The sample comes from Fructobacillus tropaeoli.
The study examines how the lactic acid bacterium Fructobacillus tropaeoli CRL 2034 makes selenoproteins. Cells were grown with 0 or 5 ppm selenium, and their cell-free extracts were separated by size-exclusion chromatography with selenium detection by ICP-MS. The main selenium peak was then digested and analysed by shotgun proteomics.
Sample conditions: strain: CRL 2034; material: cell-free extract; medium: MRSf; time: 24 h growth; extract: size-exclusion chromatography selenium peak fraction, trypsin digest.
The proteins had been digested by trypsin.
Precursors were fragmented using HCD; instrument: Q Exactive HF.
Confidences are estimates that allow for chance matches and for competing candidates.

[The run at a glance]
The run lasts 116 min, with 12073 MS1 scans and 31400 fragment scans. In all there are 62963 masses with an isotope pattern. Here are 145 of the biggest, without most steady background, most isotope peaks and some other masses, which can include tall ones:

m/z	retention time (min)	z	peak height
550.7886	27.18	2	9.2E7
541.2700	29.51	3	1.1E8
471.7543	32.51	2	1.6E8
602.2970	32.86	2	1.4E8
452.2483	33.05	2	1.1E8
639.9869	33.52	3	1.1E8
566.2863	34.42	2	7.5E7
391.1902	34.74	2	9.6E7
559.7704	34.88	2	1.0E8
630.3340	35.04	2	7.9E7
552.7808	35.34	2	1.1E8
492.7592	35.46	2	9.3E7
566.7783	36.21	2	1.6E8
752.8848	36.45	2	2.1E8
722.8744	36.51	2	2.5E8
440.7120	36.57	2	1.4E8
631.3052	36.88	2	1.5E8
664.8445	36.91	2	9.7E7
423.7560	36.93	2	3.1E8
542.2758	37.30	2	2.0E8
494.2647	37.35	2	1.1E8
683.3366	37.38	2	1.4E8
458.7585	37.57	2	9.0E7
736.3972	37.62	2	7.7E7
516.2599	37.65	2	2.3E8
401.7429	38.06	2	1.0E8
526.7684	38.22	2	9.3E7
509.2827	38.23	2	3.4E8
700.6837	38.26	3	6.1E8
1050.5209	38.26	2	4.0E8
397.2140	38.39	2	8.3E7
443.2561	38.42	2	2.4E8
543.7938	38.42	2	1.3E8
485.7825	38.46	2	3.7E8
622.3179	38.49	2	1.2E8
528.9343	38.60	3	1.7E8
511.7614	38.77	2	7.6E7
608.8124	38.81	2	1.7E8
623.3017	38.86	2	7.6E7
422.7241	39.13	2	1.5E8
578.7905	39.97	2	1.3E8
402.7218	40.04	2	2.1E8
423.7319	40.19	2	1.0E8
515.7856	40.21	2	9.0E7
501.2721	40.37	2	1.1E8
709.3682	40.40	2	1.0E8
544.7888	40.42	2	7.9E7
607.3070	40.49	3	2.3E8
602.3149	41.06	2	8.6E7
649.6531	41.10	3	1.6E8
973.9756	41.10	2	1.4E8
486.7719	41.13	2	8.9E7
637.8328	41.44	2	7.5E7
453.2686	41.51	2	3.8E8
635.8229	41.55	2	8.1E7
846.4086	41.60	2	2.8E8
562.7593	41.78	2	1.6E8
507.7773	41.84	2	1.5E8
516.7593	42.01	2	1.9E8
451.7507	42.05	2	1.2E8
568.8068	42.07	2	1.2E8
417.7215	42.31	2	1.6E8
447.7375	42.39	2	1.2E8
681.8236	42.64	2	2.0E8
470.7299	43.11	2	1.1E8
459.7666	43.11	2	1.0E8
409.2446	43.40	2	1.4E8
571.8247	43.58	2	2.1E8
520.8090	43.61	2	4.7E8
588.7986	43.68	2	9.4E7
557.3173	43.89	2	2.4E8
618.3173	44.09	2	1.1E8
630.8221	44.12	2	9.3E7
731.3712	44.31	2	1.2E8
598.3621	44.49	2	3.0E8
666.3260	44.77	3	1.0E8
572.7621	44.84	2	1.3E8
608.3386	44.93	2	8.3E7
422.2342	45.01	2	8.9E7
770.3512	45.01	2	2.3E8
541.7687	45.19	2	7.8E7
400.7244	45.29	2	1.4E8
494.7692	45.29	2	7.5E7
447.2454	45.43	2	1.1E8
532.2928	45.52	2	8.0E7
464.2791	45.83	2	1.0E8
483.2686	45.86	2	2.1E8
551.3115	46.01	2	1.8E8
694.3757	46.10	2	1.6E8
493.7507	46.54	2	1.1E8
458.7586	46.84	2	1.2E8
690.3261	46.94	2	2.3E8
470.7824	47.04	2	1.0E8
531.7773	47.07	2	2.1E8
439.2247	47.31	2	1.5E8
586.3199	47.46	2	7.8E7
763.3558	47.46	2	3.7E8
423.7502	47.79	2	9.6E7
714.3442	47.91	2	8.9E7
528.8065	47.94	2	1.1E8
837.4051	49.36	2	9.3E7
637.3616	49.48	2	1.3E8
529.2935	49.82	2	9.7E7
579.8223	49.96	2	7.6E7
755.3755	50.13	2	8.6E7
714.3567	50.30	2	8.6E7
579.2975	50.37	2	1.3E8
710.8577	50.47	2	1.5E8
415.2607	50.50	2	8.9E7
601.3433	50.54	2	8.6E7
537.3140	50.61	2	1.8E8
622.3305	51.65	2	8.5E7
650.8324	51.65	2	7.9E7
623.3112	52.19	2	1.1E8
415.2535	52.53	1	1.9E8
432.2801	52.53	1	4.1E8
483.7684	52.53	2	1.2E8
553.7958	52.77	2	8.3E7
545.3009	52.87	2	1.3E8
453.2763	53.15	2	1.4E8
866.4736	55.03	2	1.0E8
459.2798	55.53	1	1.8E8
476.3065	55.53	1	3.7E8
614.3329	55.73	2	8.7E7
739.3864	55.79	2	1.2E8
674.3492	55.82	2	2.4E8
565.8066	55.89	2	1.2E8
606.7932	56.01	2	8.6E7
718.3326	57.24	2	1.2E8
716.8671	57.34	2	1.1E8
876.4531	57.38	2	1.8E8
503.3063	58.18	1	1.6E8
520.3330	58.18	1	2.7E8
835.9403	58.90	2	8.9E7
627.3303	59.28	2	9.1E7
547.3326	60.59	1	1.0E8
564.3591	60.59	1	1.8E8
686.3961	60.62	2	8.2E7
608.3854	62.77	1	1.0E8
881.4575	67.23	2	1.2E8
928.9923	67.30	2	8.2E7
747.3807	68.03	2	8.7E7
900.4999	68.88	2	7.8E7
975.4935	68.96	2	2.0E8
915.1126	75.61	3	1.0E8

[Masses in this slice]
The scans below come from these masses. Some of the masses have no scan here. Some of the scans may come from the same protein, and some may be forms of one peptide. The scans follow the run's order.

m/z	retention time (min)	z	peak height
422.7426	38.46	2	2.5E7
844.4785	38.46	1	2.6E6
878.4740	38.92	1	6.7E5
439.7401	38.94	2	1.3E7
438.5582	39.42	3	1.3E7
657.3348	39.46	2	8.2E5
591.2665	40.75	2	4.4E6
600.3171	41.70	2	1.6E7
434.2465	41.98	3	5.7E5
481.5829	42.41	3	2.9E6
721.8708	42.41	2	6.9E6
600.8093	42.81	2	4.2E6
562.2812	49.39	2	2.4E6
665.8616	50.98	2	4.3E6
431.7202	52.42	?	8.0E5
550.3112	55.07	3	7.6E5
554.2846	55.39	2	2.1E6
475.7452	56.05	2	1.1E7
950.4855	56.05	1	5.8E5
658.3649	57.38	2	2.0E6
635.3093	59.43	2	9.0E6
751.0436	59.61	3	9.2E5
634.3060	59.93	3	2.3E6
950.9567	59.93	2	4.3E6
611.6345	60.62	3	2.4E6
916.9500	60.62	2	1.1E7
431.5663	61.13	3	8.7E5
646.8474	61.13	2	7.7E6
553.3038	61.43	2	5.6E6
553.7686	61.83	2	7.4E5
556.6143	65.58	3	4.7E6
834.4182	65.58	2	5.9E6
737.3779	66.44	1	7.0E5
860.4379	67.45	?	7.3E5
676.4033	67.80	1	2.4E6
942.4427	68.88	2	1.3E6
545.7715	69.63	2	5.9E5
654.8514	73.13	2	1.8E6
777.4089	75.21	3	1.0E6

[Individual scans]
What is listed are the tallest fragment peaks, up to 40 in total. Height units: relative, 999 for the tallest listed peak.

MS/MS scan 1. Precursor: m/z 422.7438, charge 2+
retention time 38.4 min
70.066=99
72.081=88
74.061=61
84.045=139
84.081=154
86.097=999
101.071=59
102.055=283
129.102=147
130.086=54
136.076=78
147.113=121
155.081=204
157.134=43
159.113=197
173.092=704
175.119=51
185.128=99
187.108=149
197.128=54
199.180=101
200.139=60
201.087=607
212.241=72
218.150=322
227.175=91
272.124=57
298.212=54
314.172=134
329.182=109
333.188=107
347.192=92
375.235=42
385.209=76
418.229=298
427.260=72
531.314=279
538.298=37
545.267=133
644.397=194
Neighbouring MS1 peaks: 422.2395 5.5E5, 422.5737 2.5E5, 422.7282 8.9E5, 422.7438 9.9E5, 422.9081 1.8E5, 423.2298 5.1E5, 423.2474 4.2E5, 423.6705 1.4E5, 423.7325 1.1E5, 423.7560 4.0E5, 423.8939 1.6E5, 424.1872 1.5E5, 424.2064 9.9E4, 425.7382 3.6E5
ID: AEILAEAK [99%]
From: Aspartate--tRNA(Asp/Asn) ligase (aspS, A0A3F3H097)
Annotation: 84.05 = immonium E-H2O | 84.08 = immonium K-NH3 | 86.10 = immonium L/I | 102.06 = immonium E | 129.10 = y1-H2O | 130.09 = y1-NH3 | 147.11 = y1 | 157.13 = internal-LA-CO | 173.09 = a2 | 185.13 = internal-LA | 199.18 = internal-IL-CO | 200.14 = y2-H2O | 201.09 = b2 | 218.15 = y2 | 227.18 = internal-IL | 272.12 = internal-AEA | 298.21 = internal-ILA | 314.17 = b3 | 329.18 = y3-H2O | 347.19 = y3 | 385.21 = internal-LAEA | 418.23 = y4 | 427.26 = b4 | 531.31 = y5 | 644.40 = y6

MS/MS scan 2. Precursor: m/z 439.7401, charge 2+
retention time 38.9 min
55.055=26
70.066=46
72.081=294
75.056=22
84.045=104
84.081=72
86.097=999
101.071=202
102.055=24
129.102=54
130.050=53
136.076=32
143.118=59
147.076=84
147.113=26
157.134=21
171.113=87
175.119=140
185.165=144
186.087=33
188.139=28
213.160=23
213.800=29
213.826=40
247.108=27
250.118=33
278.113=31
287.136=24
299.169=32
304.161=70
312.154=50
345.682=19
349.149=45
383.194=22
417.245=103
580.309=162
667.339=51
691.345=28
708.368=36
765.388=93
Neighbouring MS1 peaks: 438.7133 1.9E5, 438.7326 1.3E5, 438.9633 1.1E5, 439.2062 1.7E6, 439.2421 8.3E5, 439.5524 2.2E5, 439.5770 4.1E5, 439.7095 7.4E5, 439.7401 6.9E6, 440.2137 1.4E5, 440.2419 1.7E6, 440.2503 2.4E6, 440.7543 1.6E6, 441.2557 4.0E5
ID: LGQYIER [99%]
From: Aspartate--tRNA(Asp/Asn) ligase (aspS, A0A3F3H097)
Annotation: 84.05 = immonium E-H2O | 86.10 = immonium L/I | 101.07 = immonium Q | 102.06 = immonium E | 136.08 = immonium Y | 143.12 = a2 | 171.11 = b2 | 175.12 = y1 | 186.09 = internal-GQ | 287.14 = y2-NH3 | 299.17 = b3 | 304.16 = y2 | 345.68 = y5-H2O++ | 349.15 = internal-GQY | 383.19 = y6++ | 417.25 = y3 | 580.31 = y4 | 691.35 = y5-NH3 | 708.37 = y5 | 765.39 = y6

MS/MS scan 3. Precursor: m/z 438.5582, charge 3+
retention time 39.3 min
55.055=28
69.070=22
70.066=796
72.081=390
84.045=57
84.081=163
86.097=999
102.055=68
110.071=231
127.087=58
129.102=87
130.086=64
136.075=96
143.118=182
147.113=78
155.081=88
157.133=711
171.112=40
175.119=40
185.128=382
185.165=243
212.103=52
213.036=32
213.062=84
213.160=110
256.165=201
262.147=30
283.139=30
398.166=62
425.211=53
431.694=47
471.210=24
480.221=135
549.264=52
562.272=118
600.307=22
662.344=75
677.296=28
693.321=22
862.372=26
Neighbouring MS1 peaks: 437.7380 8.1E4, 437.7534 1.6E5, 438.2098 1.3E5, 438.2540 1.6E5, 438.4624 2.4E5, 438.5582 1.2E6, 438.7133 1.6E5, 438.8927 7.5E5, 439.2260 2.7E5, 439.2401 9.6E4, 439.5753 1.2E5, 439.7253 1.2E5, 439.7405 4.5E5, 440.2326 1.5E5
ID: AIAVPGGADHYSR [99%]
From: Aspartate--tRNA(Asp/Asn) ligase (aspS, A0A3F3H097)
Annotation: 70.07 = immonium P | 72.08 = immonium V | 86.10 = immonium L/I | 110.07 = immonium H | 127.09 = internal-PG-CO | 136.08 = immonium Y | 143.12 = internal-AV-CO | 155.08 = internal-PG | 157.13 = a2 | 171.11 = internal-AV | 175.12 = y1 | 185.13 = b2 | 212.10 = internal-PGG | 256.17 = b3 | 262.15 = y2 | 283.14 = internal-PGGA | 398.17 = internal-PGGAD | 425.21 = y3 | 431.69 = y8++ | 471.21 = y9-H2O++ | 480.22 = y9++ | 562.27 = y4 | 677.30 = y5 | 862.37 = y8

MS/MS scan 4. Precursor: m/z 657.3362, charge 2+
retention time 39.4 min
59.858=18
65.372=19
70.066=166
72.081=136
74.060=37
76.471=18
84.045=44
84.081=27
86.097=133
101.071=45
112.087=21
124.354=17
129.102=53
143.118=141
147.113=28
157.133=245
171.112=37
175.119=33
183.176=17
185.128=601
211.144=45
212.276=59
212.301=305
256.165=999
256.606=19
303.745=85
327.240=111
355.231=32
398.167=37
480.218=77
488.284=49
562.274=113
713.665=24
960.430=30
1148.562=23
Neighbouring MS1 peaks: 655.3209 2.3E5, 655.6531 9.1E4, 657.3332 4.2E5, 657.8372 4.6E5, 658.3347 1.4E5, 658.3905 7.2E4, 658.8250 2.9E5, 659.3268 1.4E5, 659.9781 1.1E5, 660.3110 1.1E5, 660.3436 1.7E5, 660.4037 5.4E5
The same neutral mass as scan 3, at another charge and at about the same time. The peaks in common include scan 3's b2, b3, y1, y4 and y9++.
ID: AIAVPGGADHYSR [90%]
From: Aspartate--tRNA(Asp/Asn) ligase (aspS, A0A3F3H097)
Annotation: 70.07 = immonium P | 72.08 = immonium V | 86.10 = immonium L/I | 112.09 = immonium R-NH3 | 143.12 = internal-AV-CO | 157.13 = a2 | 171.11 = internal-AV | 175.12 = y1 | 185.13 = b2 | 256.17 = b3 | 327.24 = a4 | 355.23 = b4 | 398.17 = internal-PGGAD | 480.22 = y9++ | 562.27 = y4

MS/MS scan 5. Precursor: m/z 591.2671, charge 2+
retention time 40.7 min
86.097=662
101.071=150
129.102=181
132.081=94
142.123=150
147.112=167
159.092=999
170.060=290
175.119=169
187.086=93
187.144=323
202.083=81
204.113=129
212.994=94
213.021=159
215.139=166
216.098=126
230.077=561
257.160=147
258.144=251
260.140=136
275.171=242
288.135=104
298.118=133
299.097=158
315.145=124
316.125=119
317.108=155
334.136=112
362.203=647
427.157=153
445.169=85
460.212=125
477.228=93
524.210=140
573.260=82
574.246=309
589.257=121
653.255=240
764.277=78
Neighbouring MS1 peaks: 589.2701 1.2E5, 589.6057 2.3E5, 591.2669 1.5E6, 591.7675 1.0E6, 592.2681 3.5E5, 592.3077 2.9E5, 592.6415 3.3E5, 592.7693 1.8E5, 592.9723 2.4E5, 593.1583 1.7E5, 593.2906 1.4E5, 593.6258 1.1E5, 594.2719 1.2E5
ID: LTWQESM(ox)DR [99%]
From: Aspartate--tRNA(Asp/Asn) ligase (aspS, A0A3F3H097)
Annotation: 86.10 = immonium L/I | 101.07 = immonium Q | 159.09 = immonium W | 175.12 = y1 | 187.14 = a2 | 215.14 = b2 | 460.21 = y4-CH4SO | 524.21 = y4 | 589.26 = y5-CH4SO | 653.26 = y5 | 764.28 = y6-NH3

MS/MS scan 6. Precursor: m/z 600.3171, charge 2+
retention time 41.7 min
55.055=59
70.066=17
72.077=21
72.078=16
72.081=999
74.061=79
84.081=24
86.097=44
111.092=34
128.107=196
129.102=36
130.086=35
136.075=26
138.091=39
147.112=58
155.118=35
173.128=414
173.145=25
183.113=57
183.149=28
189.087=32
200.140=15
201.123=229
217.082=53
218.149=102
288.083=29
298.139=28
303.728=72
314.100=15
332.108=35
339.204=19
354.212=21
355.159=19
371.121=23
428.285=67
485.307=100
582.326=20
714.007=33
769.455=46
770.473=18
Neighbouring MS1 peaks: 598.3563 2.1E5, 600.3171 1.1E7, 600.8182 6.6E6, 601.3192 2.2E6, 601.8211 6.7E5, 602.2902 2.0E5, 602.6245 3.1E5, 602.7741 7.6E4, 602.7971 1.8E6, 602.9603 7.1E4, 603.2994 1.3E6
ID: VTDDGLNGPIAK [99%]
From: Aspartate--tRNA(Asp/Asn) ligase (aspS, A0A3F3H097)
Annotation: 70.07 = immonium P | 72.08 = immonium V | 74.06 = immonium T | 84.08 = immonium K-NH3 | 86.10 = immonium L/I | 129.10 = y1-H2O | 130.09 = y1-NH3 | 147.11 = y1 | 173.13 = a2 | 183.11 = b2-H2O | 189.09 = internal-TD-CO | 200.14 = y2-H2O | 201.12 = b2 | 217.08 = internal-TD | 218.15 = y2 | 288.08 = internal-DDG | 298.14 = b3-H2O | 314.10 = internal-TDD-H2O | 332.11 = internal-TDD | 339.20 = internal-GPIA | 428.29 = y4 | 485.31 = y5 | 582.33 = y6-NH3 | 769.46 = y8

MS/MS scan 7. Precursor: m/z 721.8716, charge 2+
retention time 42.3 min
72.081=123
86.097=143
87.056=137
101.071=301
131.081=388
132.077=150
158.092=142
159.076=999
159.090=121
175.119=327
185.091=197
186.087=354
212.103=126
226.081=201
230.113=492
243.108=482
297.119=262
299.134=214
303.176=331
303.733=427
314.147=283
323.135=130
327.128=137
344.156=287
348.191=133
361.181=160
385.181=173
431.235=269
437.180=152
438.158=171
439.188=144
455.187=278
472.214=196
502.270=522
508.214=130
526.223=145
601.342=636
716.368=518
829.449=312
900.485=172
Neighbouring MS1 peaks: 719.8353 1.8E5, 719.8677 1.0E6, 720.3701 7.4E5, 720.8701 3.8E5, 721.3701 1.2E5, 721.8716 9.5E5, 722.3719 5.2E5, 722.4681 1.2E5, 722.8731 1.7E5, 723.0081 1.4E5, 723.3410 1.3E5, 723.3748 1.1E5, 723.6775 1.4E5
ID: SAANQAALDVAQGAR [99%]
From: Aspartate--tRNA(Asp/Asn) ligase (aspS, A0A3F3H097)
Annotation: 72.08 = immonium V | 86.10 = immonium L/I | 87.06 = immonium N | 101.07 = immonium Q | 131.08 = a2 | 158.09 = y1-NH3 | 159.08 = b2 | 175.12 = y1 | 186.09 = internal-AN | 212.10 = b3-H2O | 230.11 = b3 | 243.11 = internal-NQ | 303.18 = y3 | 314.15 = internal-ANQ | 327.13 = b4-NH3 | 344.16 = b4 | 385.18 = internal-AANQ | 431.24 = y4 | 455.19 = b5-NH3 | 472.21 = b5 | 502.27 = y5 | 526.22 = b6-NH3 | 601.34 = y6 | 716.37 = y7 | 829.45 = y8 | 900.49 = y9

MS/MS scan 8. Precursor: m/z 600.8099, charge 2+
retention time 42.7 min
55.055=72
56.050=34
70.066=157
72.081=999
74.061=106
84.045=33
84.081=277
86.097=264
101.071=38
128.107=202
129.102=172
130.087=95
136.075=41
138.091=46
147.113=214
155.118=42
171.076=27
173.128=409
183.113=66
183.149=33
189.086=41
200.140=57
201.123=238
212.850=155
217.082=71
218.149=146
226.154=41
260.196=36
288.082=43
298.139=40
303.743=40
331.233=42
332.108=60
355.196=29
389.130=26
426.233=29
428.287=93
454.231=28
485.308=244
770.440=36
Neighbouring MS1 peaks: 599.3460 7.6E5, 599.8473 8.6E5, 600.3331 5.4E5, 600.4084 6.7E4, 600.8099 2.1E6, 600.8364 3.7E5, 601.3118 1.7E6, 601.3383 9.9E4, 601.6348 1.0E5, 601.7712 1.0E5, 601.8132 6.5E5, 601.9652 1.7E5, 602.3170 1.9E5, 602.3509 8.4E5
Compared with scan 6, this peptide measures about 0.99 Da heavier. The peaks in common include that scan's b2, y1, y2, y4 and y5. Shifted by that mass: scan 6's y8 to 770.44.
ID: VTDDGLN(deam)GPIAK [95%]
From: Aspartate--tRNA(Asp/Asn) ligase (aspS, A0A3F3H097)
Annotation: 70.07 = immonium P | 72.08 = immonium V | 74.06 = immonium T | 84.08 = immonium K-NH3 | 86.10 = immonium L/I | 129.10 = y1-H2O | 130.09 = y1-NH3 | 147.11 = y1 | 173.13 = a2 | 183.11 = b2-H2O | 189.09 = internal-TD-CO | 200.14 = y2-H2O | 201.12 = b2 | 217.08 = internal-TD | 218.15 = y2 | 288.08 = internal-DDG | 298.14 = b3-H2O | 331.23 = y3 | 332.11 = internal-TDD | 389.13 = internal-TDDG | 428.29 = y4 | 485.31 = y5 | 770.44 = y8

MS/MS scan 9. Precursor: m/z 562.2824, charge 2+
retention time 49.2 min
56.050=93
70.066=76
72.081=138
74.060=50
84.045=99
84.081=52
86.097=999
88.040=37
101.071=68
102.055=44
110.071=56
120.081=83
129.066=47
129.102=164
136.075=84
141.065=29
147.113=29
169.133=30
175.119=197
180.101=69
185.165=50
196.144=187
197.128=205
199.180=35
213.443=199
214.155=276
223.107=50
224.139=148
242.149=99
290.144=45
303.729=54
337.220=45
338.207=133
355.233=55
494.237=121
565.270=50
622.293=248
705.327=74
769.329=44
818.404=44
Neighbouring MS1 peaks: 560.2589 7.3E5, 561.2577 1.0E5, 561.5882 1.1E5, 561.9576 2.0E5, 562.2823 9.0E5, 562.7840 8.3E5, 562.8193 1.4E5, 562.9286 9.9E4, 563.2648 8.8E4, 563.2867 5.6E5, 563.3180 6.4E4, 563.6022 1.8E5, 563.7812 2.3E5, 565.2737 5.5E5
ID: QLLM(ox)GAGFDR [99%]
From: Aspartate--tRNA(Asp/Asn) ligase (aspS, A0A3F3H097)
Annotation: 84.05 = immonium Q-NH3 | 86.10 = immonium L/I | 88.04 = immonium D | 101.07 = a1 | 120.08 = immonium F | 129.07 = internal-GA | 175.12 = y1 | 214.16 = a2 | 224.14 = b2-H2O | 242.15 = b2 | 290.14 = y2 | 337.22 = b3-H2O | 338.21 = b3-NH3 | 355.23 = b3 | 494.24 = y4 | 565.27 = y5 | 622.29 = y6 | 705.33 = y7-CH4SO | 769.33 = y7

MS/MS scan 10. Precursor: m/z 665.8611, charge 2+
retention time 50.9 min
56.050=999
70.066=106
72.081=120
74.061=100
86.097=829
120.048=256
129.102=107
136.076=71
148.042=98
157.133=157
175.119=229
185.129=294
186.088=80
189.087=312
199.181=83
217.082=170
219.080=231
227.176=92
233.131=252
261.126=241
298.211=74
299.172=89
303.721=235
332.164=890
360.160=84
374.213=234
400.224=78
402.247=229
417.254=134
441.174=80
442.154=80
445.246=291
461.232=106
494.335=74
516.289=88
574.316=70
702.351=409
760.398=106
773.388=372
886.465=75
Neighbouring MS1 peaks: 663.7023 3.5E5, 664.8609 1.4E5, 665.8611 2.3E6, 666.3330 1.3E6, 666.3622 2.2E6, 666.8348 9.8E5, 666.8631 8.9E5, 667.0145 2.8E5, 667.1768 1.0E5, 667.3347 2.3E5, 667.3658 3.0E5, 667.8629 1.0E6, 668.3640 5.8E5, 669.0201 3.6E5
ID: LAM(ox)LLAGQDNIR [99%]
From: Aspartate--tRNA(Asp/Asn) ligase (aspS, A0A3F3H097)
Annotation: 86.10 = immonium L/I | 157.13 = a2 | 175.12 = y1 | 185.13 = b2 | 186.09 = internal-GQ | 199.18 = internal-LL-CO | 219.08 = internal-AM(ox) | 227.18 = internal-LL | 233.13 = internal-M(ox)L-CO | 261.13 = internal-M(ox)L | 298.21 = internal-LLA | 332.16 = b3 | 374.21 = internal-M(ox)LL | 402.25 = y3 | 417.25 = a4 | 445.25 = b4 | 494.34 = b5-CH4SO | 702.35 = y6 | 773.39 = y7 | 886.47 = y8

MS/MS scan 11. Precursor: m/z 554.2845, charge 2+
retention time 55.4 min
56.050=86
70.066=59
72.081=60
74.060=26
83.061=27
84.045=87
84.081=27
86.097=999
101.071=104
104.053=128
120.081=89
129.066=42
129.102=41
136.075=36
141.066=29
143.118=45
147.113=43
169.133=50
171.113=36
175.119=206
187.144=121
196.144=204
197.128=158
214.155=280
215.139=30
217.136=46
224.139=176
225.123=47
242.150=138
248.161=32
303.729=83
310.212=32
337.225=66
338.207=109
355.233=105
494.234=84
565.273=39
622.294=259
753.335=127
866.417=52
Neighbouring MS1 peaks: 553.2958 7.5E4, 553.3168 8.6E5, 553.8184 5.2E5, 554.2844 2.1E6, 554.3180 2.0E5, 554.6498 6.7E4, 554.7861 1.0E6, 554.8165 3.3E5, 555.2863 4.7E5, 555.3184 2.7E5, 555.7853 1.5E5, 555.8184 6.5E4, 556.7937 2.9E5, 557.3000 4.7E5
Relative to scan 9, this peptide measures about 16.00 Da lighter. The peaks in common include that scan's b2, b3, y1, y4, y5 and y6. Shifted by that mass: that scan's y7 to 753.34.
ID: QLLMGAGFDR [99%]
From: Aspartate--tRNA(Asp/Asn) ligase (aspS, A0A3F3H097)
Annotation: 84.05 = immonium Q-NH3 | 86.10 = immonium L/I | 101.07 = a1 | 104.05 = immonium M | 120.08 = immonium F | 129.07 = internal-GA | 175.12 = y1 | 214.16 = a2 | 224.14 = b2-H2O | 225.12 = b2-NH3 | 242.15 = b2 | 337.23 = b3-H2O | 338.21 = b3-NH3 | 355.23 = b3 | 494.23 = y4 | 565.27 = y5 | 622.29 = y6 | 753.34 = y7 | 866.42 = y8

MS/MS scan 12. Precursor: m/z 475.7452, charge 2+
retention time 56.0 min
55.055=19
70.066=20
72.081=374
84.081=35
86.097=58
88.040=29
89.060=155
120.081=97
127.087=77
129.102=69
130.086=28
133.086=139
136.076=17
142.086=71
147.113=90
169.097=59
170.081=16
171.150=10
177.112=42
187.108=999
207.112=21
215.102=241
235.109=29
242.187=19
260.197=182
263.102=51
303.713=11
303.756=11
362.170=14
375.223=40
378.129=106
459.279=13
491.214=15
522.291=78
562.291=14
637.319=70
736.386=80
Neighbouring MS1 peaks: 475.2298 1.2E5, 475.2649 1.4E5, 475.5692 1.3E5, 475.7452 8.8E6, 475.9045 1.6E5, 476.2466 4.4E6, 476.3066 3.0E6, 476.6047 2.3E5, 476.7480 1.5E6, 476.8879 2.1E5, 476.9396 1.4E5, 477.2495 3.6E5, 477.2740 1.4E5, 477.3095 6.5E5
ID: DVVDFDLK [99%]
From: Aspartate--tRNA(Asp/Asn) ligase (aspS, A0A3F3H097) (or a close relative)
Annotation: 72.08 = immonium V | 84.08 = immonium K-NH3 | 86.10 = immonium L/I | 88.04 = a1 | 120.08 = immonium F | 129.10 = y1-H2O | 130.09 = y1-NH3 | 147.11 = y1 | 187.11 = a2 | 215.10 = b2 | 235.11 = internal-DF-CO | 242.19 = y2-H2O | 260.20 = y2 | 263.10 = internal-DF | 362.17 = internal-VDF | 375.22 = y3 | 378.13 = internal-DFD | 491.21 = internal-DFDL | 522.29 = y4 | 637.32 = y5 | 736.39 = y6

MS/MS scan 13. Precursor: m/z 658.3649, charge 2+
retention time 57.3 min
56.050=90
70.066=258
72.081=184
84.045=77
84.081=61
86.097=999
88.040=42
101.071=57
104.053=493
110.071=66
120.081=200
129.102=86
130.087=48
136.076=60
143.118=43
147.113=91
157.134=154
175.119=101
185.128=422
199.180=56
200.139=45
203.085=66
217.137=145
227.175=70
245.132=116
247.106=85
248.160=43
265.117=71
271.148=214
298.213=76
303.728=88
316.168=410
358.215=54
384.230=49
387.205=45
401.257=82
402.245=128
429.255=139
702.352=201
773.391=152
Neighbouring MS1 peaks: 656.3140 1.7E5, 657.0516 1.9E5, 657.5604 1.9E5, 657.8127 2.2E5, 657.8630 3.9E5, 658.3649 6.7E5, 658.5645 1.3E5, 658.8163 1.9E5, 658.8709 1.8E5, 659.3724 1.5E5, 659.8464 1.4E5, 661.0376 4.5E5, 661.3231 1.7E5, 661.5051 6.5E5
ID: LAMLLAGQDNIR picked at isotope +1 [99%]
From: Aspartate--tRNA(Asp/Asn) ligase (aspS, A0A3F3H097)
Annotation: 84.05 = immonium Q-NH3 | 86.10 = immonium L/I | 88.04 = immonium D | 101.07 = immonium Q | 104.05 = immonium M | 157.13 = a2 | 175.12 = y1 | 185.13 = b2 | 199.18 = internal-LL-CO | 203.09 = internal-AM | 217.14 = internal-ML-CO | 227.18 = internal-LL | 245.13 = internal-ML | 298.21 = internal-LLA | 316.17 = b3 | 358.22 = internal-MLL | 387.21 = y7++ | 401.26 = a4 | 402.25 = y3 | 429.26 = b4 | 702.35 = y6 | 773.39 = y7

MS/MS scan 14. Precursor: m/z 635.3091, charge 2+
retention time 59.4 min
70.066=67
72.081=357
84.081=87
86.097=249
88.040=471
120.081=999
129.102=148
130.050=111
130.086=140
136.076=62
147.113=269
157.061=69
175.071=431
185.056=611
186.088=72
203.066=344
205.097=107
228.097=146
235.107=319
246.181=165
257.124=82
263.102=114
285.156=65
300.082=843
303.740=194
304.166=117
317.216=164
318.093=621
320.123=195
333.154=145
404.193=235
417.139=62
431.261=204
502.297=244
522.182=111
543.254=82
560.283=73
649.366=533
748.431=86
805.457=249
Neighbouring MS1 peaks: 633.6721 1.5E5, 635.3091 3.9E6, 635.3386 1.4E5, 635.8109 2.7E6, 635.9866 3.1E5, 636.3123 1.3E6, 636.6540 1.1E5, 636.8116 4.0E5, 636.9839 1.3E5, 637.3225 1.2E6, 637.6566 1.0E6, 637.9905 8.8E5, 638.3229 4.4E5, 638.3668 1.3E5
ID: DSDFGVFANAVK [99%]
From: Aspartate--tRNA(Asp/Asn) ligase (aspS, A0A3F3H097)
Annotation: 72.08 = immonium V | 84.08 = immonium K-NH3 | 88.04 = a1 | 120.08 = immonium F | 129.10 = y1-H2O | 130.09 = y1-NH3 | 147.11 = y1 | 175.07 = a2 | 185.06 = b2-H2O | 186.09 = internal-AN | 203.07 = b2 | 205.10 = internal-FG | 235.11 = internal-DF-CO | 246.18 = y2 | 257.12 = internal-ANA | 263.10 = internal-DF | 285.16 = internal-NAV | 300.08 = b3-H2O | 304.17 = internal-FGV | 317.22 = y3 | 318.09 = b3 | 320.12 = internal-DFG | 333.15 = internal-FAN | 404.19 = internal-FANA | 431.26 = y4 | 502.30 = y5 | 522.18 = b5 | 649.37 = y6 | 748.43 = y7 | 805.46 = y8

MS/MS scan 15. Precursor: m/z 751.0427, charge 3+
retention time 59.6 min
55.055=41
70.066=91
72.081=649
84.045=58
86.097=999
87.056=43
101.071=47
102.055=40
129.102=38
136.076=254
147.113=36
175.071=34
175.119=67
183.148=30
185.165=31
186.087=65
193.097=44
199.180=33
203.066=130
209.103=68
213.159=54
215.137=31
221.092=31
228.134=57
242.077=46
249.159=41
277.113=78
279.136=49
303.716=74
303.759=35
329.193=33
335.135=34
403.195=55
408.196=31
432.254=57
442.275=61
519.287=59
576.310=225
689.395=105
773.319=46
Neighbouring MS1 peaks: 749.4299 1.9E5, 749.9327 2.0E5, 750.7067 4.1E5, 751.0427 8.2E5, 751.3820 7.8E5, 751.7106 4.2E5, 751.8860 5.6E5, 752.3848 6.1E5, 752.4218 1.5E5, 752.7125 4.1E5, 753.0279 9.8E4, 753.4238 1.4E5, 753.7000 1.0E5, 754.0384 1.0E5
ID: AHAQSYDLVLNGYELGSGSIR picked at isotope +1 [75%] / AHAQSYDLVLN(deam)GYELGSGSIR [15%]
From: Aspartate--tRNA(Asp/Asn) ligase (aspS, A0A3F3H097)
Annotation for the first candidate: 72.08 = immonium V | 84.05 = immonium E-H2O | 86.10 = immonium L/I | 87.06 = immonium N | 101.07 = immonium Q | 102.06 = immonium E | 136.08 = immonium Y | 175.12 = y1 | 185.17 = internal-LV-CO | 193.10 = internal-GY-CO | 209.10 = b2 | 213.16 = internal-LV | 221.09 = internal-GY | 228.13 = internal-LN | 335.14 = internal-NGY | 408.20 = b4 | 432.25 = y4 | 519.29 = y5 | 576.31 = y6 | 689.40 = y7 | 773.32 = b7

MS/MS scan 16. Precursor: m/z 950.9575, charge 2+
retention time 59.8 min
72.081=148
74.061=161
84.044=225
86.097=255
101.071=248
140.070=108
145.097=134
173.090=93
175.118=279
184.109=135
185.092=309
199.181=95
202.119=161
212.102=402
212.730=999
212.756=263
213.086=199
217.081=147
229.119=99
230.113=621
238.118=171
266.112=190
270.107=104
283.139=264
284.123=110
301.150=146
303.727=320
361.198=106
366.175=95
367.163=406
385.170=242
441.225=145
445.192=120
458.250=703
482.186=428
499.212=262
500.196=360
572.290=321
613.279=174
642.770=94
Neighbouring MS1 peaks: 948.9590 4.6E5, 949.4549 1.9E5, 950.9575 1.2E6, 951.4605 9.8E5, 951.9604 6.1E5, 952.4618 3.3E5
ID: QTATDLDLVDQENPWR [90%]
From: Aspartate--tRNA(Asp/Asn) ligase (aspS, A0A3F3H097)
Annotation: 72.08 = immonium V | 74.06 = immonium T | 84.04 = immonium E-H2O | 86.10 = immonium L/I | 101.07 = a1 | 145.10 = internal-TA-CO | 173.09 = internal-TA | 175.12 = y1 | 202.12 = a2 | 212.10 = b2-H2O | 213.09 = b2-NH3 | 217.08 = internal-TD | 229.12 = internal-DL | 230.11 = b2 | 283.14 = b3-H2O | 284.12 = b3-NH3 | 301.15 = b3 | 361.20 = y2 | 385.17 = b4-NH3 | 441.23 = y3-NH3 | 445.19 = internal-TDLD | 458.25 = y3 | 499.21 = b5-H2O | 500.20 = b5-NH3 | 572.29 = y4 | 613.28 = b6-NH3

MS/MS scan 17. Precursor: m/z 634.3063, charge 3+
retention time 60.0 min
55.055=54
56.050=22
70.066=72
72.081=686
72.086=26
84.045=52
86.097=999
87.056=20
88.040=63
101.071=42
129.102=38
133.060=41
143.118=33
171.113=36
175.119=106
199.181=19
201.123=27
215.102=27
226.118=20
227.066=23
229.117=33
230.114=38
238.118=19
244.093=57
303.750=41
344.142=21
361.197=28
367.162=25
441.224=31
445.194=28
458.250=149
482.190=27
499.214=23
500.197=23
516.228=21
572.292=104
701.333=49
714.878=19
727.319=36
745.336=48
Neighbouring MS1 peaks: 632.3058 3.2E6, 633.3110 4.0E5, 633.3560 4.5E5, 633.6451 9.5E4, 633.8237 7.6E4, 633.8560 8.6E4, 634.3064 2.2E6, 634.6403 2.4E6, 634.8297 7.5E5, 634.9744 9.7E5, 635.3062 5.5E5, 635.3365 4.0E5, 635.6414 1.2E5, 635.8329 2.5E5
Same neutral mass as scan 16, in a different charge state and at about the same time. The peaks in common include scan 16's b2, y1, y2, y3 and y4.
ID: QTATDLDLVDQENPWR [90%]
From: Aspartate--tRNA(Asp/Asn) ligase (aspS, A0A3F3H097)
Annotation: 70.07 = immonium P | 72.08 = immonium V | 84.05 = immonium E-H2O | 86.10 = immonium L/I | 87.06 = immonium N | 88.04 = immonium D | 101.07 = a1 | 175.12 = y1 | 201.12 = internal-DL-CO | 215.10 = internal-VD | 229.12 = internal-DL | 230.11 = b2 | 244.09 = internal-DQ | 344.14 = internal-DLD | 361.20 = y2 | 441.22 = y3-NH3 | 445.19 = internal-TDLD | 458.25 = y3 | 499.21 = b5-H2O | 500.20 = b5-NH3 | 572.29 = y4 | 701.33 = y5 | 727.32 = b7-H2O | 745.34 = b7

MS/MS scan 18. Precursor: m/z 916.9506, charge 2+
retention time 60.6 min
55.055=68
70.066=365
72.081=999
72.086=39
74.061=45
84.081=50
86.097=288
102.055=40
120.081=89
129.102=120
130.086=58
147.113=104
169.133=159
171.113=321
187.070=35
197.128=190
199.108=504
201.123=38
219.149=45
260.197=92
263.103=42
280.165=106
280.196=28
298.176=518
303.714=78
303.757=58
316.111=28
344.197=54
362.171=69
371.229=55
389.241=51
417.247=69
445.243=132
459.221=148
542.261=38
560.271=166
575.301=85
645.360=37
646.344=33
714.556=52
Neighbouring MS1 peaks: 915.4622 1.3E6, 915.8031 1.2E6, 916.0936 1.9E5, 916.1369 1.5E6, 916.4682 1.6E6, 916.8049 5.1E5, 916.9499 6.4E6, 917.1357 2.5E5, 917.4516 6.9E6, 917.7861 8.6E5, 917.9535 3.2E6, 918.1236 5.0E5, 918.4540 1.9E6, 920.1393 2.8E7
ID: TPVFDIEDGVNAGEELK [99%]
From: Aspartate--tRNA(Asp/Asn) ligase (aspS, A0A3F3H097)
Annotation: 70.07 = immonium P | 72.08 = immonium V | 74.06 = a1 | 84.08 = immonium K-NH3 | 86.10 = immonium L/I | 102.06 = immonium E | 120.08 = immonium F | 129.10 = y1-H2O | 130.09 = y1-NH3 | 147.11 = y1 | 169.13 = internal-PV-CO | 171.11 = a2 | 187.07 = internal-GE | 197.13 = internal-PV | 199.11 = b2 | 260.20 = y2 | 263.10 = internal-FD | 280.17 = b3-H2O | 298.18 = b3 | 316.11 = internal-GEE | 344.20 = internal-PVF | 362.17 = internal-VFD | 371.23 = y3-H2O | 389.24 = y3 | 417.25 = a4 | 445.24 = b4 | 459.22 = internal-PVFD | 542.26 = b5-H2O | 560.27 = b5 | 575.30 = y5 | 646.34 = y6

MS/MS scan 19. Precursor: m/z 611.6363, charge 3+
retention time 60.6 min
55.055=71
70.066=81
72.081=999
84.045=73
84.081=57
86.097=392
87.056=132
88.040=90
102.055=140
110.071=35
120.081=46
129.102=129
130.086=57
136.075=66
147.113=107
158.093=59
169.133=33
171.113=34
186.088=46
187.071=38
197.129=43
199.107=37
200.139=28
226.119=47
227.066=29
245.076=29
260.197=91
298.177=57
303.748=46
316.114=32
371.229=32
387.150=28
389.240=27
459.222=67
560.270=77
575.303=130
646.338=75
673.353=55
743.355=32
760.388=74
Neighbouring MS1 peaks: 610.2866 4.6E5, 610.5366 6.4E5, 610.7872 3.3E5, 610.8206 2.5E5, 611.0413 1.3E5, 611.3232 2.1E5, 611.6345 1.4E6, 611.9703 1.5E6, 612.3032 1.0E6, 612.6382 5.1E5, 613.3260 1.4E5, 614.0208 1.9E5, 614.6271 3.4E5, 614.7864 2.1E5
The same neutral mass as scan 18, in a different charge state and at about the same time. Recurring here: that scan's b2, b3, b5, y1, y2, y3, y5 and y6.
ID: TPVFDIEDGVNAGEELK [99%]
From: Aspartate--tRNA(Asp/Asn) ligase (aspS, A0A3F3H097)
Annotation: 70.07 = immonium P | 72.08 = immonium V | 84.05 = immonium E-H2O | 84.08 = immonium K-NH3 | 86.10 = immonium L/I | 87.06 = immonium N | 88.04 = immonium D | 102.06 = immonium E | 120.08 = immonium F | 129.10 = y1-H2O | 130.09 = y1-NH3 | 147.11 = y1 | 158.09 = internal-NA-CO | 169.13 = internal-PV-CO | 171.11 = a2 | 186.09 = internal-NA | 187.07 = internal-GE | 197.13 = internal-PV | 199.11 = b2 | 227.07 = internal-ED-H2O | 245.08 = internal-ED | 260.20 = y2 | 298.18 = b3 | 316.11 = internal-GEE | 371.23 = y3-H2O | 387.15 = internal-AGEE | 389.24 = y3 | 459.22 = internal-PVFD | 560.27 = b5 | 575.30 = y5 | 646.34 = y6 | 673.35 = b6 | 743.36 = y7-NH3 | 760.39 = y7

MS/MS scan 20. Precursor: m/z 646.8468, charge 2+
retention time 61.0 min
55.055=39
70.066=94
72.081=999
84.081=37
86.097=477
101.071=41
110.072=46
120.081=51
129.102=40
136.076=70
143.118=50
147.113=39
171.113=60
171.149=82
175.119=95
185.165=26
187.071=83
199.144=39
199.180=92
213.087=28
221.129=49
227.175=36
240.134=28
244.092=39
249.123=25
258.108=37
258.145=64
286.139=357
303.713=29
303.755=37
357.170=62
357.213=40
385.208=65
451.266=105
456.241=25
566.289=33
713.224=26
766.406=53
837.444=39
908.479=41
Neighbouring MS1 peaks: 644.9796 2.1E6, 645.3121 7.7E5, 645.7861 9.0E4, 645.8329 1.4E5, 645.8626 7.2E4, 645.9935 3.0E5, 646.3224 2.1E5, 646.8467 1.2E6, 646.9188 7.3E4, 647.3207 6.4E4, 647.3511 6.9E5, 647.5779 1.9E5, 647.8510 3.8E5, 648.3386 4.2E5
ID: ADVVAASLDYLR [99%]
From: Aspartate--tRNA(Asp/Asn) ligase (aspS, A0A3F3H097)
Annotation: 72.08 = immonium V | 86.10 = immonium L/I | 136.08 = immonium Y | 143.12 = internal-VA-CO | 171.11 = internal-VA | 171.15 = internal-VV-CO | 175.12 = y1 | 187.07 = b2 | 199.14 = internal-VV | 258.15 = a3 | 286.14 = b3 | 357.21 = a4 | 385.21 = b4 | 451.27 = y3 | 456.24 = b5 | 566.29 = y4 | 766.41 = y6 | 837.44 = y7 | 908.48 = y8

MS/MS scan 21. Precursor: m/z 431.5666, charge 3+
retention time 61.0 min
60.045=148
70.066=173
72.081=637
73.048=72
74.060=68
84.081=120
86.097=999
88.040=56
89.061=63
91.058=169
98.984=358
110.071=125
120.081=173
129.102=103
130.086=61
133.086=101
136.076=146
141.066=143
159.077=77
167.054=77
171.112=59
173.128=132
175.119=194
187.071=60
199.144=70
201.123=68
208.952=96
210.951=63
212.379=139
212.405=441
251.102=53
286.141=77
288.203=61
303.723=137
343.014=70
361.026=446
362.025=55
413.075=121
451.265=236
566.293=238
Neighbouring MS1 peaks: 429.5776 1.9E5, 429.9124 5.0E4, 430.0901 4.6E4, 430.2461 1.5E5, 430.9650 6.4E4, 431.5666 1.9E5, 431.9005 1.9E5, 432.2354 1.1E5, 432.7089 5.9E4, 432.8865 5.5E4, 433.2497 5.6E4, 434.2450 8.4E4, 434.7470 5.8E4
The same neutral mass as scan 20, at another charge and at about the same time. Shared peaks include that scan's b2, b3, y1, y3 and y4.
ID: ADVVAASLDYLR [99%]
From: Aspartate--tRNA(Asp/Asn) ligase (aspS, A0A3F3H097)
Annotation: 60.05 = immonium S | 72.08 = immonium V | 86.10 = immonium L/I | 88.04 = immonium D | 136.08 = immonium Y | 159.08 = a2 | 171.11 = internal-VA | 173.13 = internal-SL-CO | 175.12 = y1 | 187.07 = b2 | 199.14 = internal-VV | 201.12 = internal-SL | 286.14 = b3 | 288.20 = y2 | 451.27 = y3 | 566.29 = y4

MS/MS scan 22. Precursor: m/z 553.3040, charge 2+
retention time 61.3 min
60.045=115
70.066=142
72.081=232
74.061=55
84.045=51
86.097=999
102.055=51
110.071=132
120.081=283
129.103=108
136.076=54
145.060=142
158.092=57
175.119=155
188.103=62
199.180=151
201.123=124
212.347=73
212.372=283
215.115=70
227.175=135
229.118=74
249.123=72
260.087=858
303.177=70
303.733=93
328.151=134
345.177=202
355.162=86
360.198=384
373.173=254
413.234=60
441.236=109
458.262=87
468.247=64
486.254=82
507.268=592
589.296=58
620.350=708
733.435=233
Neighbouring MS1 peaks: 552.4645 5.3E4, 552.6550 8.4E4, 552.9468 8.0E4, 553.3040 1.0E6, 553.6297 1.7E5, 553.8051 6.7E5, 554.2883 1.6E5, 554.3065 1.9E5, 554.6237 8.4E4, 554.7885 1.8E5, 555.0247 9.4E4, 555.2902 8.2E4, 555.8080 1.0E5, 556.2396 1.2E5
ID: SGDLLLFGAGR [99%]
From: Aspartate--tRNA(Asp/Asn) ligase (aspS, A0A3F3H097)
Annotation: 60.05 = a1 | 86.10 = immonium L/I | 120.08 = immonium F | 145.06 = b2 | 158.09 = y1-NH3 | 175.12 = y1 | 199.18 = internal-LL-CO | 201.12 = internal-DL-CO | 215.12 = y2-NH3 | 227.18 = internal-LL | 229.12 = internal-DL | 260.09 = b3 | 303.18 = y3 | 345.18 = a4 | 355.16 = b4-H2O | 360.20 = y4 | 373.17 = b4 | 458.26 = a5 | 468.25 = b5-H2O | 486.25 = b5 | 507.27 = y5 | 620.35 = y6 | 733.44 = y7

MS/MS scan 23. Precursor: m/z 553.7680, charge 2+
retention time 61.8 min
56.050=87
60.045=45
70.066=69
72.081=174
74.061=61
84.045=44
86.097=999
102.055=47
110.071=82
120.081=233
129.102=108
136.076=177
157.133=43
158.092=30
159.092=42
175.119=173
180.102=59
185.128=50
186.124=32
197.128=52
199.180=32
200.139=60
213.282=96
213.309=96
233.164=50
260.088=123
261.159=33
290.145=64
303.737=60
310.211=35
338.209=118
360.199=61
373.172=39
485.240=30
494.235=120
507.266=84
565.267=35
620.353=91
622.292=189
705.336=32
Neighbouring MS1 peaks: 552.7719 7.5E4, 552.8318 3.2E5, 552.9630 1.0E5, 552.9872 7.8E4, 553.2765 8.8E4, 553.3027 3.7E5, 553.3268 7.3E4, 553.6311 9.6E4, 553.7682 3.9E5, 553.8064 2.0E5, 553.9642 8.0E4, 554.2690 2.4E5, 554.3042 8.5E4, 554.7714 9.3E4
Relative to scan 9, the neutral mass is about 17.03 Da lighter. The peaks in common include scan 9's y1, y2, y4, y5 and y6. Shifted by that mass: that scan's b3 to 338.21.
ID: (pyro)-QLLM(ox)GAGFDR [99%]
From: Aspartate--tRNA(Asp/Asn) ligase (aspS, A0A3F3H097)
Annotation: 84.05 = a1 | 86.10 = immonium L/I | 120.08 = immonium F | 158.09 = y1-NH3 | 175.12 = y1 | 197.13 = a2 | 290.15 = y2 | 310.21 = a3 | 338.21 = b3 | 485.24 = b4 | 494.24 = y4 | 565.27 = y5 | 622.29 = y6
Probable second peptide in the scan: SGDLLLFGAGR [z=2] - 260.09 = b3 | 360.20 = y4 | 373.17 = b4 | 507.27 = y5 | 620.35 = y6

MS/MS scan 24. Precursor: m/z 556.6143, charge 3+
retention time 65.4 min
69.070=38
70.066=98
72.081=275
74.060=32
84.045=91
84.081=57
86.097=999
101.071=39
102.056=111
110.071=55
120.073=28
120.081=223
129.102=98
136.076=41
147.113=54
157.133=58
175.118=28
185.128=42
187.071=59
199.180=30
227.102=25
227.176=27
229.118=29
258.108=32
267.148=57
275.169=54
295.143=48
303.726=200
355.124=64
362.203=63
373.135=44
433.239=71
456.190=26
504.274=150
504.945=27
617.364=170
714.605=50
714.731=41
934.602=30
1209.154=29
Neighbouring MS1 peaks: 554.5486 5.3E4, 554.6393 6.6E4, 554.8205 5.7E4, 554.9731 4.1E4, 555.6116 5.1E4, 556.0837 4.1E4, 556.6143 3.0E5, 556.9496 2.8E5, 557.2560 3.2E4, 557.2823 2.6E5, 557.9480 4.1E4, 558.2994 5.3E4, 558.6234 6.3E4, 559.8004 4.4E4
ID: FFADEAGEAILAASGAK [90%]
From: Aspartate--tRNA(Asp/Asn) ligase (aspS, A0A3F3H097)
Annotation: 74.06 = y1++ | 84.05 = immonium E-H2O | 84.08 = immonium K-NH3 | 86.10 = immonium L/I | 102.06 = immonium E | 120.08 = immonium F | 129.10 = y1-H2O | 147.11 = y1 | 157.13 = internal-AI-CO | 185.13 = internal-AI | 187.07 = internal-AD | 199.18 = internal-IL-CO | 227.18 = internal-IL | 258.11 = internal-EAG | 267.15 = a2 | 275.17 = y3 | 295.14 = b2 | 362.20 = y4 | 373.14 = internal-DEAG | 433.24 = y5 | 504.27 = y6 | 617.36 = y7

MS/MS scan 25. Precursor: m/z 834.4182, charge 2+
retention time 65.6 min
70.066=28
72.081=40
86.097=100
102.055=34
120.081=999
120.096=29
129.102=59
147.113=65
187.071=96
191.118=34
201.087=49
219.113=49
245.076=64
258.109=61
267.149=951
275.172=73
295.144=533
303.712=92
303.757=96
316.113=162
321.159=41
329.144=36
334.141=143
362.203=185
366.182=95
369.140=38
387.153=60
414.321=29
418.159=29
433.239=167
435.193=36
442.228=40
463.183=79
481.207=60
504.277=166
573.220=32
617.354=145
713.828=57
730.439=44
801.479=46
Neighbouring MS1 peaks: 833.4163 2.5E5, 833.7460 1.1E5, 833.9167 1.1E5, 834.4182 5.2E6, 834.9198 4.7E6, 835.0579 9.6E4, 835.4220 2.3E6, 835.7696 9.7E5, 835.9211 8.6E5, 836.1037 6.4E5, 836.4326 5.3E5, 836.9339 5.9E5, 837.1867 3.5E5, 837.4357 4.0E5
The same neutral mass as scan 24, in a different charge state and at about the same time. Shared peaks include that scan's b2, y1, y3, y4, y5, y6 and y7.
ID: FFADEAGEAILAASGAK [99%]
From: Aspartate--tRNA(Asp/Asn) ligase (aspS, A0A3F3H097)
Annotation: 86.10 = immonium L/I | 102.06 = immonium E | 120.08 = immonium F | 129.10 = y1-H2O | 147.11 = y1 | 187.07 = internal-AD | 191.12 = internal-FA-CO | 201.09 = internal-EA | 219.11 = internal-FA | 245.08 = internal-DE | 258.11 = internal-EAG | 267.15 = a2 | 275.17 = y3 | 295.14 = b2 | 316.11 = internal-ADE | 329.14 = internal-AGEA | 334.14 = internal-FAD | 362.20 = y4 | 366.18 = b3 | 387.15 = internal-ADEA | 433.24 = y5 | 463.18 = internal-FADE | 481.21 = b4 | 504.28 = y6 | 617.35 = y7 | 730.44 = y8 | 801.48 = y9

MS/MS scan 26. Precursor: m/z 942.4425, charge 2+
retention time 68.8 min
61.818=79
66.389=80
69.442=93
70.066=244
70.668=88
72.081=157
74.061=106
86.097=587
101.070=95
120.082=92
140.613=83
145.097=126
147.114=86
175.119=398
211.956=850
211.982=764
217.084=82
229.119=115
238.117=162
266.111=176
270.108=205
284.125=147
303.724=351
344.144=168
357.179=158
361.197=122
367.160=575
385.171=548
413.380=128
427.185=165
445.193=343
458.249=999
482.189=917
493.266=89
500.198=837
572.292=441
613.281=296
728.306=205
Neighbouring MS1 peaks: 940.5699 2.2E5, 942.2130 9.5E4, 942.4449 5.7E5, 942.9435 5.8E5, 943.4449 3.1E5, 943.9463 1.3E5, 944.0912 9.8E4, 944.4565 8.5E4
Relative to scan 17, this peptide measures about 17.03 Da lighter. The peaks in common include scan 17's y1, y2, y3 and y4. Moved by the same mass: scan 17's b7 to 728.31.
ID: (pyro)-QTATDLDLVDQENPWR [99%]
From: Aspartate--tRNA(Asp/Asn) ligase (aspS, A0A3F3H097)
Annotation: 70.07 = immonium P | 72.08 = immonium V | 74.06 = immonium T | 86.10 = immonium L/I | 101.07 = immonium Q | 175.12 = y1 | 229.12 = internal-DL | 266.11 = b3-H2O | 284.13 = b3 | 344.14 = internal-DLD | 357.18 = a4 | 361.20 = y2 | 367.16 = b4-H2O | 385.17 = b4 | 445.19 = internal-TDLD | 458.25 = y3 | 482.19 = b5-H2O | 500.20 = b5 | 572.29 = y4 | 613.28 = b6 | 728.31 = b7

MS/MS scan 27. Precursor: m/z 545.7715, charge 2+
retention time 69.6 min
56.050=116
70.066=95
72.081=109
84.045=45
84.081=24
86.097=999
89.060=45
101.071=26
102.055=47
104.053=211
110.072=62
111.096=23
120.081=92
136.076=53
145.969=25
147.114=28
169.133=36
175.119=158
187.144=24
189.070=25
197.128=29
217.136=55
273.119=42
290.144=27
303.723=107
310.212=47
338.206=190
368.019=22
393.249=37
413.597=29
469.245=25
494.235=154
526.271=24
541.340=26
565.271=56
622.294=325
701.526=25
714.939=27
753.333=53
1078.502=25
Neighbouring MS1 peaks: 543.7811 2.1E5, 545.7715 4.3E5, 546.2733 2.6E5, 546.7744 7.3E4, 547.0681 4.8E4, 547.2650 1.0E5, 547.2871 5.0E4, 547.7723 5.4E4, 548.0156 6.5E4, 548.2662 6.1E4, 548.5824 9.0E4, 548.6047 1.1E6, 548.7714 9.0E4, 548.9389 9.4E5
Compared with scan 23, the neutral mass is about 15.99 Da lighter. Shared peaks include that scan's b3, y1, y2, y4, y5 and y6. Moved by the same mass: that scan's b4 to 469.25.
ID: (pyro)-QLLMGAGFDR [99%]
From: Aspartate--tRNA(Asp/Asn) ligase (aspS, A0A3F3H097)
Annotation: 84.05 = a1 | 86.10 = immonium L/I | 101.07 = immonium Q | 104.05 = immonium M | 120.08 = immonium F | 175.12 = y1 | 189.07 = internal-MG | 197.13 = a2 | 273.12 = y2-NH3 | 290.14 = y2 | 310.21 = a3 | 338.21 = b3 | 469.25 = b4 | 494.24 = y4 | 526.27 = b5 | 565.27 = y5 | 622.29 = y6 | 753.33 = y7

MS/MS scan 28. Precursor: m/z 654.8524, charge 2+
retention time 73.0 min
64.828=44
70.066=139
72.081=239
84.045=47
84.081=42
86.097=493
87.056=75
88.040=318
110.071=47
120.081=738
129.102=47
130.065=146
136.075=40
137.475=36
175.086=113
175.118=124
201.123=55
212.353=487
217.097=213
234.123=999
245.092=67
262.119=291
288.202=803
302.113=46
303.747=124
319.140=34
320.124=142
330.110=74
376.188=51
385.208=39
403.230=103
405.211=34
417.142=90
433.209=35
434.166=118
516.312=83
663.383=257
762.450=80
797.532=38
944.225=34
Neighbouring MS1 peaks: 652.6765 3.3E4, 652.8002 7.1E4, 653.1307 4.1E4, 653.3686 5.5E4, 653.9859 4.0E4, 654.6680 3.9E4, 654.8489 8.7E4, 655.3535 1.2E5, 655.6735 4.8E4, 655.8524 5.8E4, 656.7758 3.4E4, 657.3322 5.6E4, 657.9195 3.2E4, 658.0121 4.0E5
ID: NFGDLVFIDLR [99%]
From: Aspartate--tRNA(Asp/Asn) ligase (aspS, A0A3F3H097)
Annotation: 72.08 = immonium V | 86.10 = immonium L/I | 87.06 = a1 | 88.04 = immonium D | 120.08 = immonium F | 175.12 = y1 | 234.12 = a2 | 245.09 = b2-NH3 | 262.12 = b2 | 288.20 = y2 | 302.11 = b3-NH3 | 319.14 = b3 | 320.12 = internal-FGD | 376.19 = internal-FID | 385.21 = internal-GDLV | 403.23 = y3 | 417.14 = b4-NH3 | 433.21 = internal-FGDL | 434.17 = b4 | 516.31 = y4 | 663.38 = y5 | 762.45 = y6

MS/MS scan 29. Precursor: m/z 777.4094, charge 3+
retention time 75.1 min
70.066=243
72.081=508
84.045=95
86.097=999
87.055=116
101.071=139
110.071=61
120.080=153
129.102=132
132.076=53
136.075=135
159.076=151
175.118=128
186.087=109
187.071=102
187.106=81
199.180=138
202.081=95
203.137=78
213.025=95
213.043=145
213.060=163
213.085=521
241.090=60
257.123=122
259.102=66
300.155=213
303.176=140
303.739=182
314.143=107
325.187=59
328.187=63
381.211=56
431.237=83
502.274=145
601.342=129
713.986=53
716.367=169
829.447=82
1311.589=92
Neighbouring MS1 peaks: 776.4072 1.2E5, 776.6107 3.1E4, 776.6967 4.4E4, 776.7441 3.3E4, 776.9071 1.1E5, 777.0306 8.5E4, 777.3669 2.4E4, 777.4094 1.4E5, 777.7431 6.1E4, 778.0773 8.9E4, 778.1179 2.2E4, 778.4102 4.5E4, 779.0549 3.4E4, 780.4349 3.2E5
Relative to scan 7, the neutral mass is about 887.48 Da heavier. Recurring here: scan 7's y1, y3, y4, y5, y6, y7 and y8.
ID: EGIVQLTFSAANQAALDVAQGAR [90%]
From: Aspartate--tRNA(Asp/Asn) ligase (aspS, A0A3F3H097)
Annotation: 72.08 = immonium V | 84.05 = immonium E-H2O | 86.10 = immonium L/I | 87.06 = immonium N | 101.07 = immonium Q | 120.08 = immonium F | 159.08 = a2 | 175.12 = y1 | 186.09 = internal-AN | 187.07 = b2 | 257.12 = internal-AAN | 300.16 = b3 | 303.18 = y3 | 314.14 = internal-ANQ | 328.19 = internal-LDV | 381.21 = b4-H2O | 431.24 = y4 | 502.27 = y5 | 601.34 = y6 | 716.37 = y7 | 829.45 = y8

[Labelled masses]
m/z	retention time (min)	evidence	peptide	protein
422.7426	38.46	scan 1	AEILAEAK	aspS
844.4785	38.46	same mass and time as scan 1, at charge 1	AEILAEAK	aspS
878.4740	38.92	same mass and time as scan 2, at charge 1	LGQYIER	aspS
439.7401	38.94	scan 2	LGQYIER	aspS
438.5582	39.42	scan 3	AIAVPGGADHYSR	aspS
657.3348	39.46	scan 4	AIAVPGGADHYSR	aspS
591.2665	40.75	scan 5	LTWQESM(ox)DR	aspS
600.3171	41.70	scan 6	VTDDGLNGPIAK	aspS
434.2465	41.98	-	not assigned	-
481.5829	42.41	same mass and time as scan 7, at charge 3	SAANQAALDVAQGAR	aspS
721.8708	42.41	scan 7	SAANQAALDVAQGAR	aspS
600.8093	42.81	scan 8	VTDDGLN(deam)GPIAK	aspS
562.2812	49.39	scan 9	QLLM(ox)GAGFDR	aspS
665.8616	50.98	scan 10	LAM(ox)LLAGQDNIR	aspS
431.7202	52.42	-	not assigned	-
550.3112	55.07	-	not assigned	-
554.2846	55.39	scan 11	QLLMGAGFDR	aspS
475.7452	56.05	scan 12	DVVDFDLK	aspS (or a close relative)
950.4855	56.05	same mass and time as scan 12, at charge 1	DVVDFDLK	aspS (or a close relative)
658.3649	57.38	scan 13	LAMLLAGQDNIR picked at isotope +1	aspS
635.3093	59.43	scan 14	DSDFGVFANAVK	aspS
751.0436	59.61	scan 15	AHAQSYDLVLNGYELGSGSIR picked at isotope +1 (uncertain)	aspS
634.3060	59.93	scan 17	QTATDLDLVDQENPWR	aspS
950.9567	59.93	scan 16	QTATDLDLVDQENPWR	aspS
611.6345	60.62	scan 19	TPVFDIEDGVNAGEELK	aspS
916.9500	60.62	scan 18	TPVFDIEDGVNAGEELK	aspS
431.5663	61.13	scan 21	ADVVAASLDYLR	aspS
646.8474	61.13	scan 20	ADVVAASLDYLR	aspS
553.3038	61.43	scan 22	SGDLLLFGAGR	aspS
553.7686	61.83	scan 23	(pyro)-QLLM(ox)GAGFDR	aspS
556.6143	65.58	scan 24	FFADEAGEAILAASGAK	aspS
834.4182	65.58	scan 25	FFADEAGEAILAASGAK	aspS
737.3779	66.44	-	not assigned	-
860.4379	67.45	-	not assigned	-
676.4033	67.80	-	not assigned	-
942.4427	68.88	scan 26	(pyro)-QTATDLDLVDQENPWR	aspS
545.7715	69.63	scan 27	(pyro)-QLLMGAGFDR	aspS
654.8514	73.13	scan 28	NFGDLVFIDLR	aspS
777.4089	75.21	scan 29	EGIVQLTFSAANQAALDVAQGAR	aspS

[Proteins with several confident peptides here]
- Scans 1, 2, 3, 4, 5, 6, 7, 8, 9, 10, 11, 12, 13, 14, 15, 16, 17, 18, 19, 20, 21, 22, 23, 24, 25, 26, 27, 28 and 29: 18 peptides of Aspartate--tRNA(Asp/Asn) ligase (aspS, A0A3F3H097). These scans cover residues 30-40, 43-65, 100-124, 202-211, 261-268, 275-283, 306-317, 324-336, 342-348, 359-410, 412-427, 473-493 and 542-553 of its 594 residues. 1 of the peptides could also come from a close relative.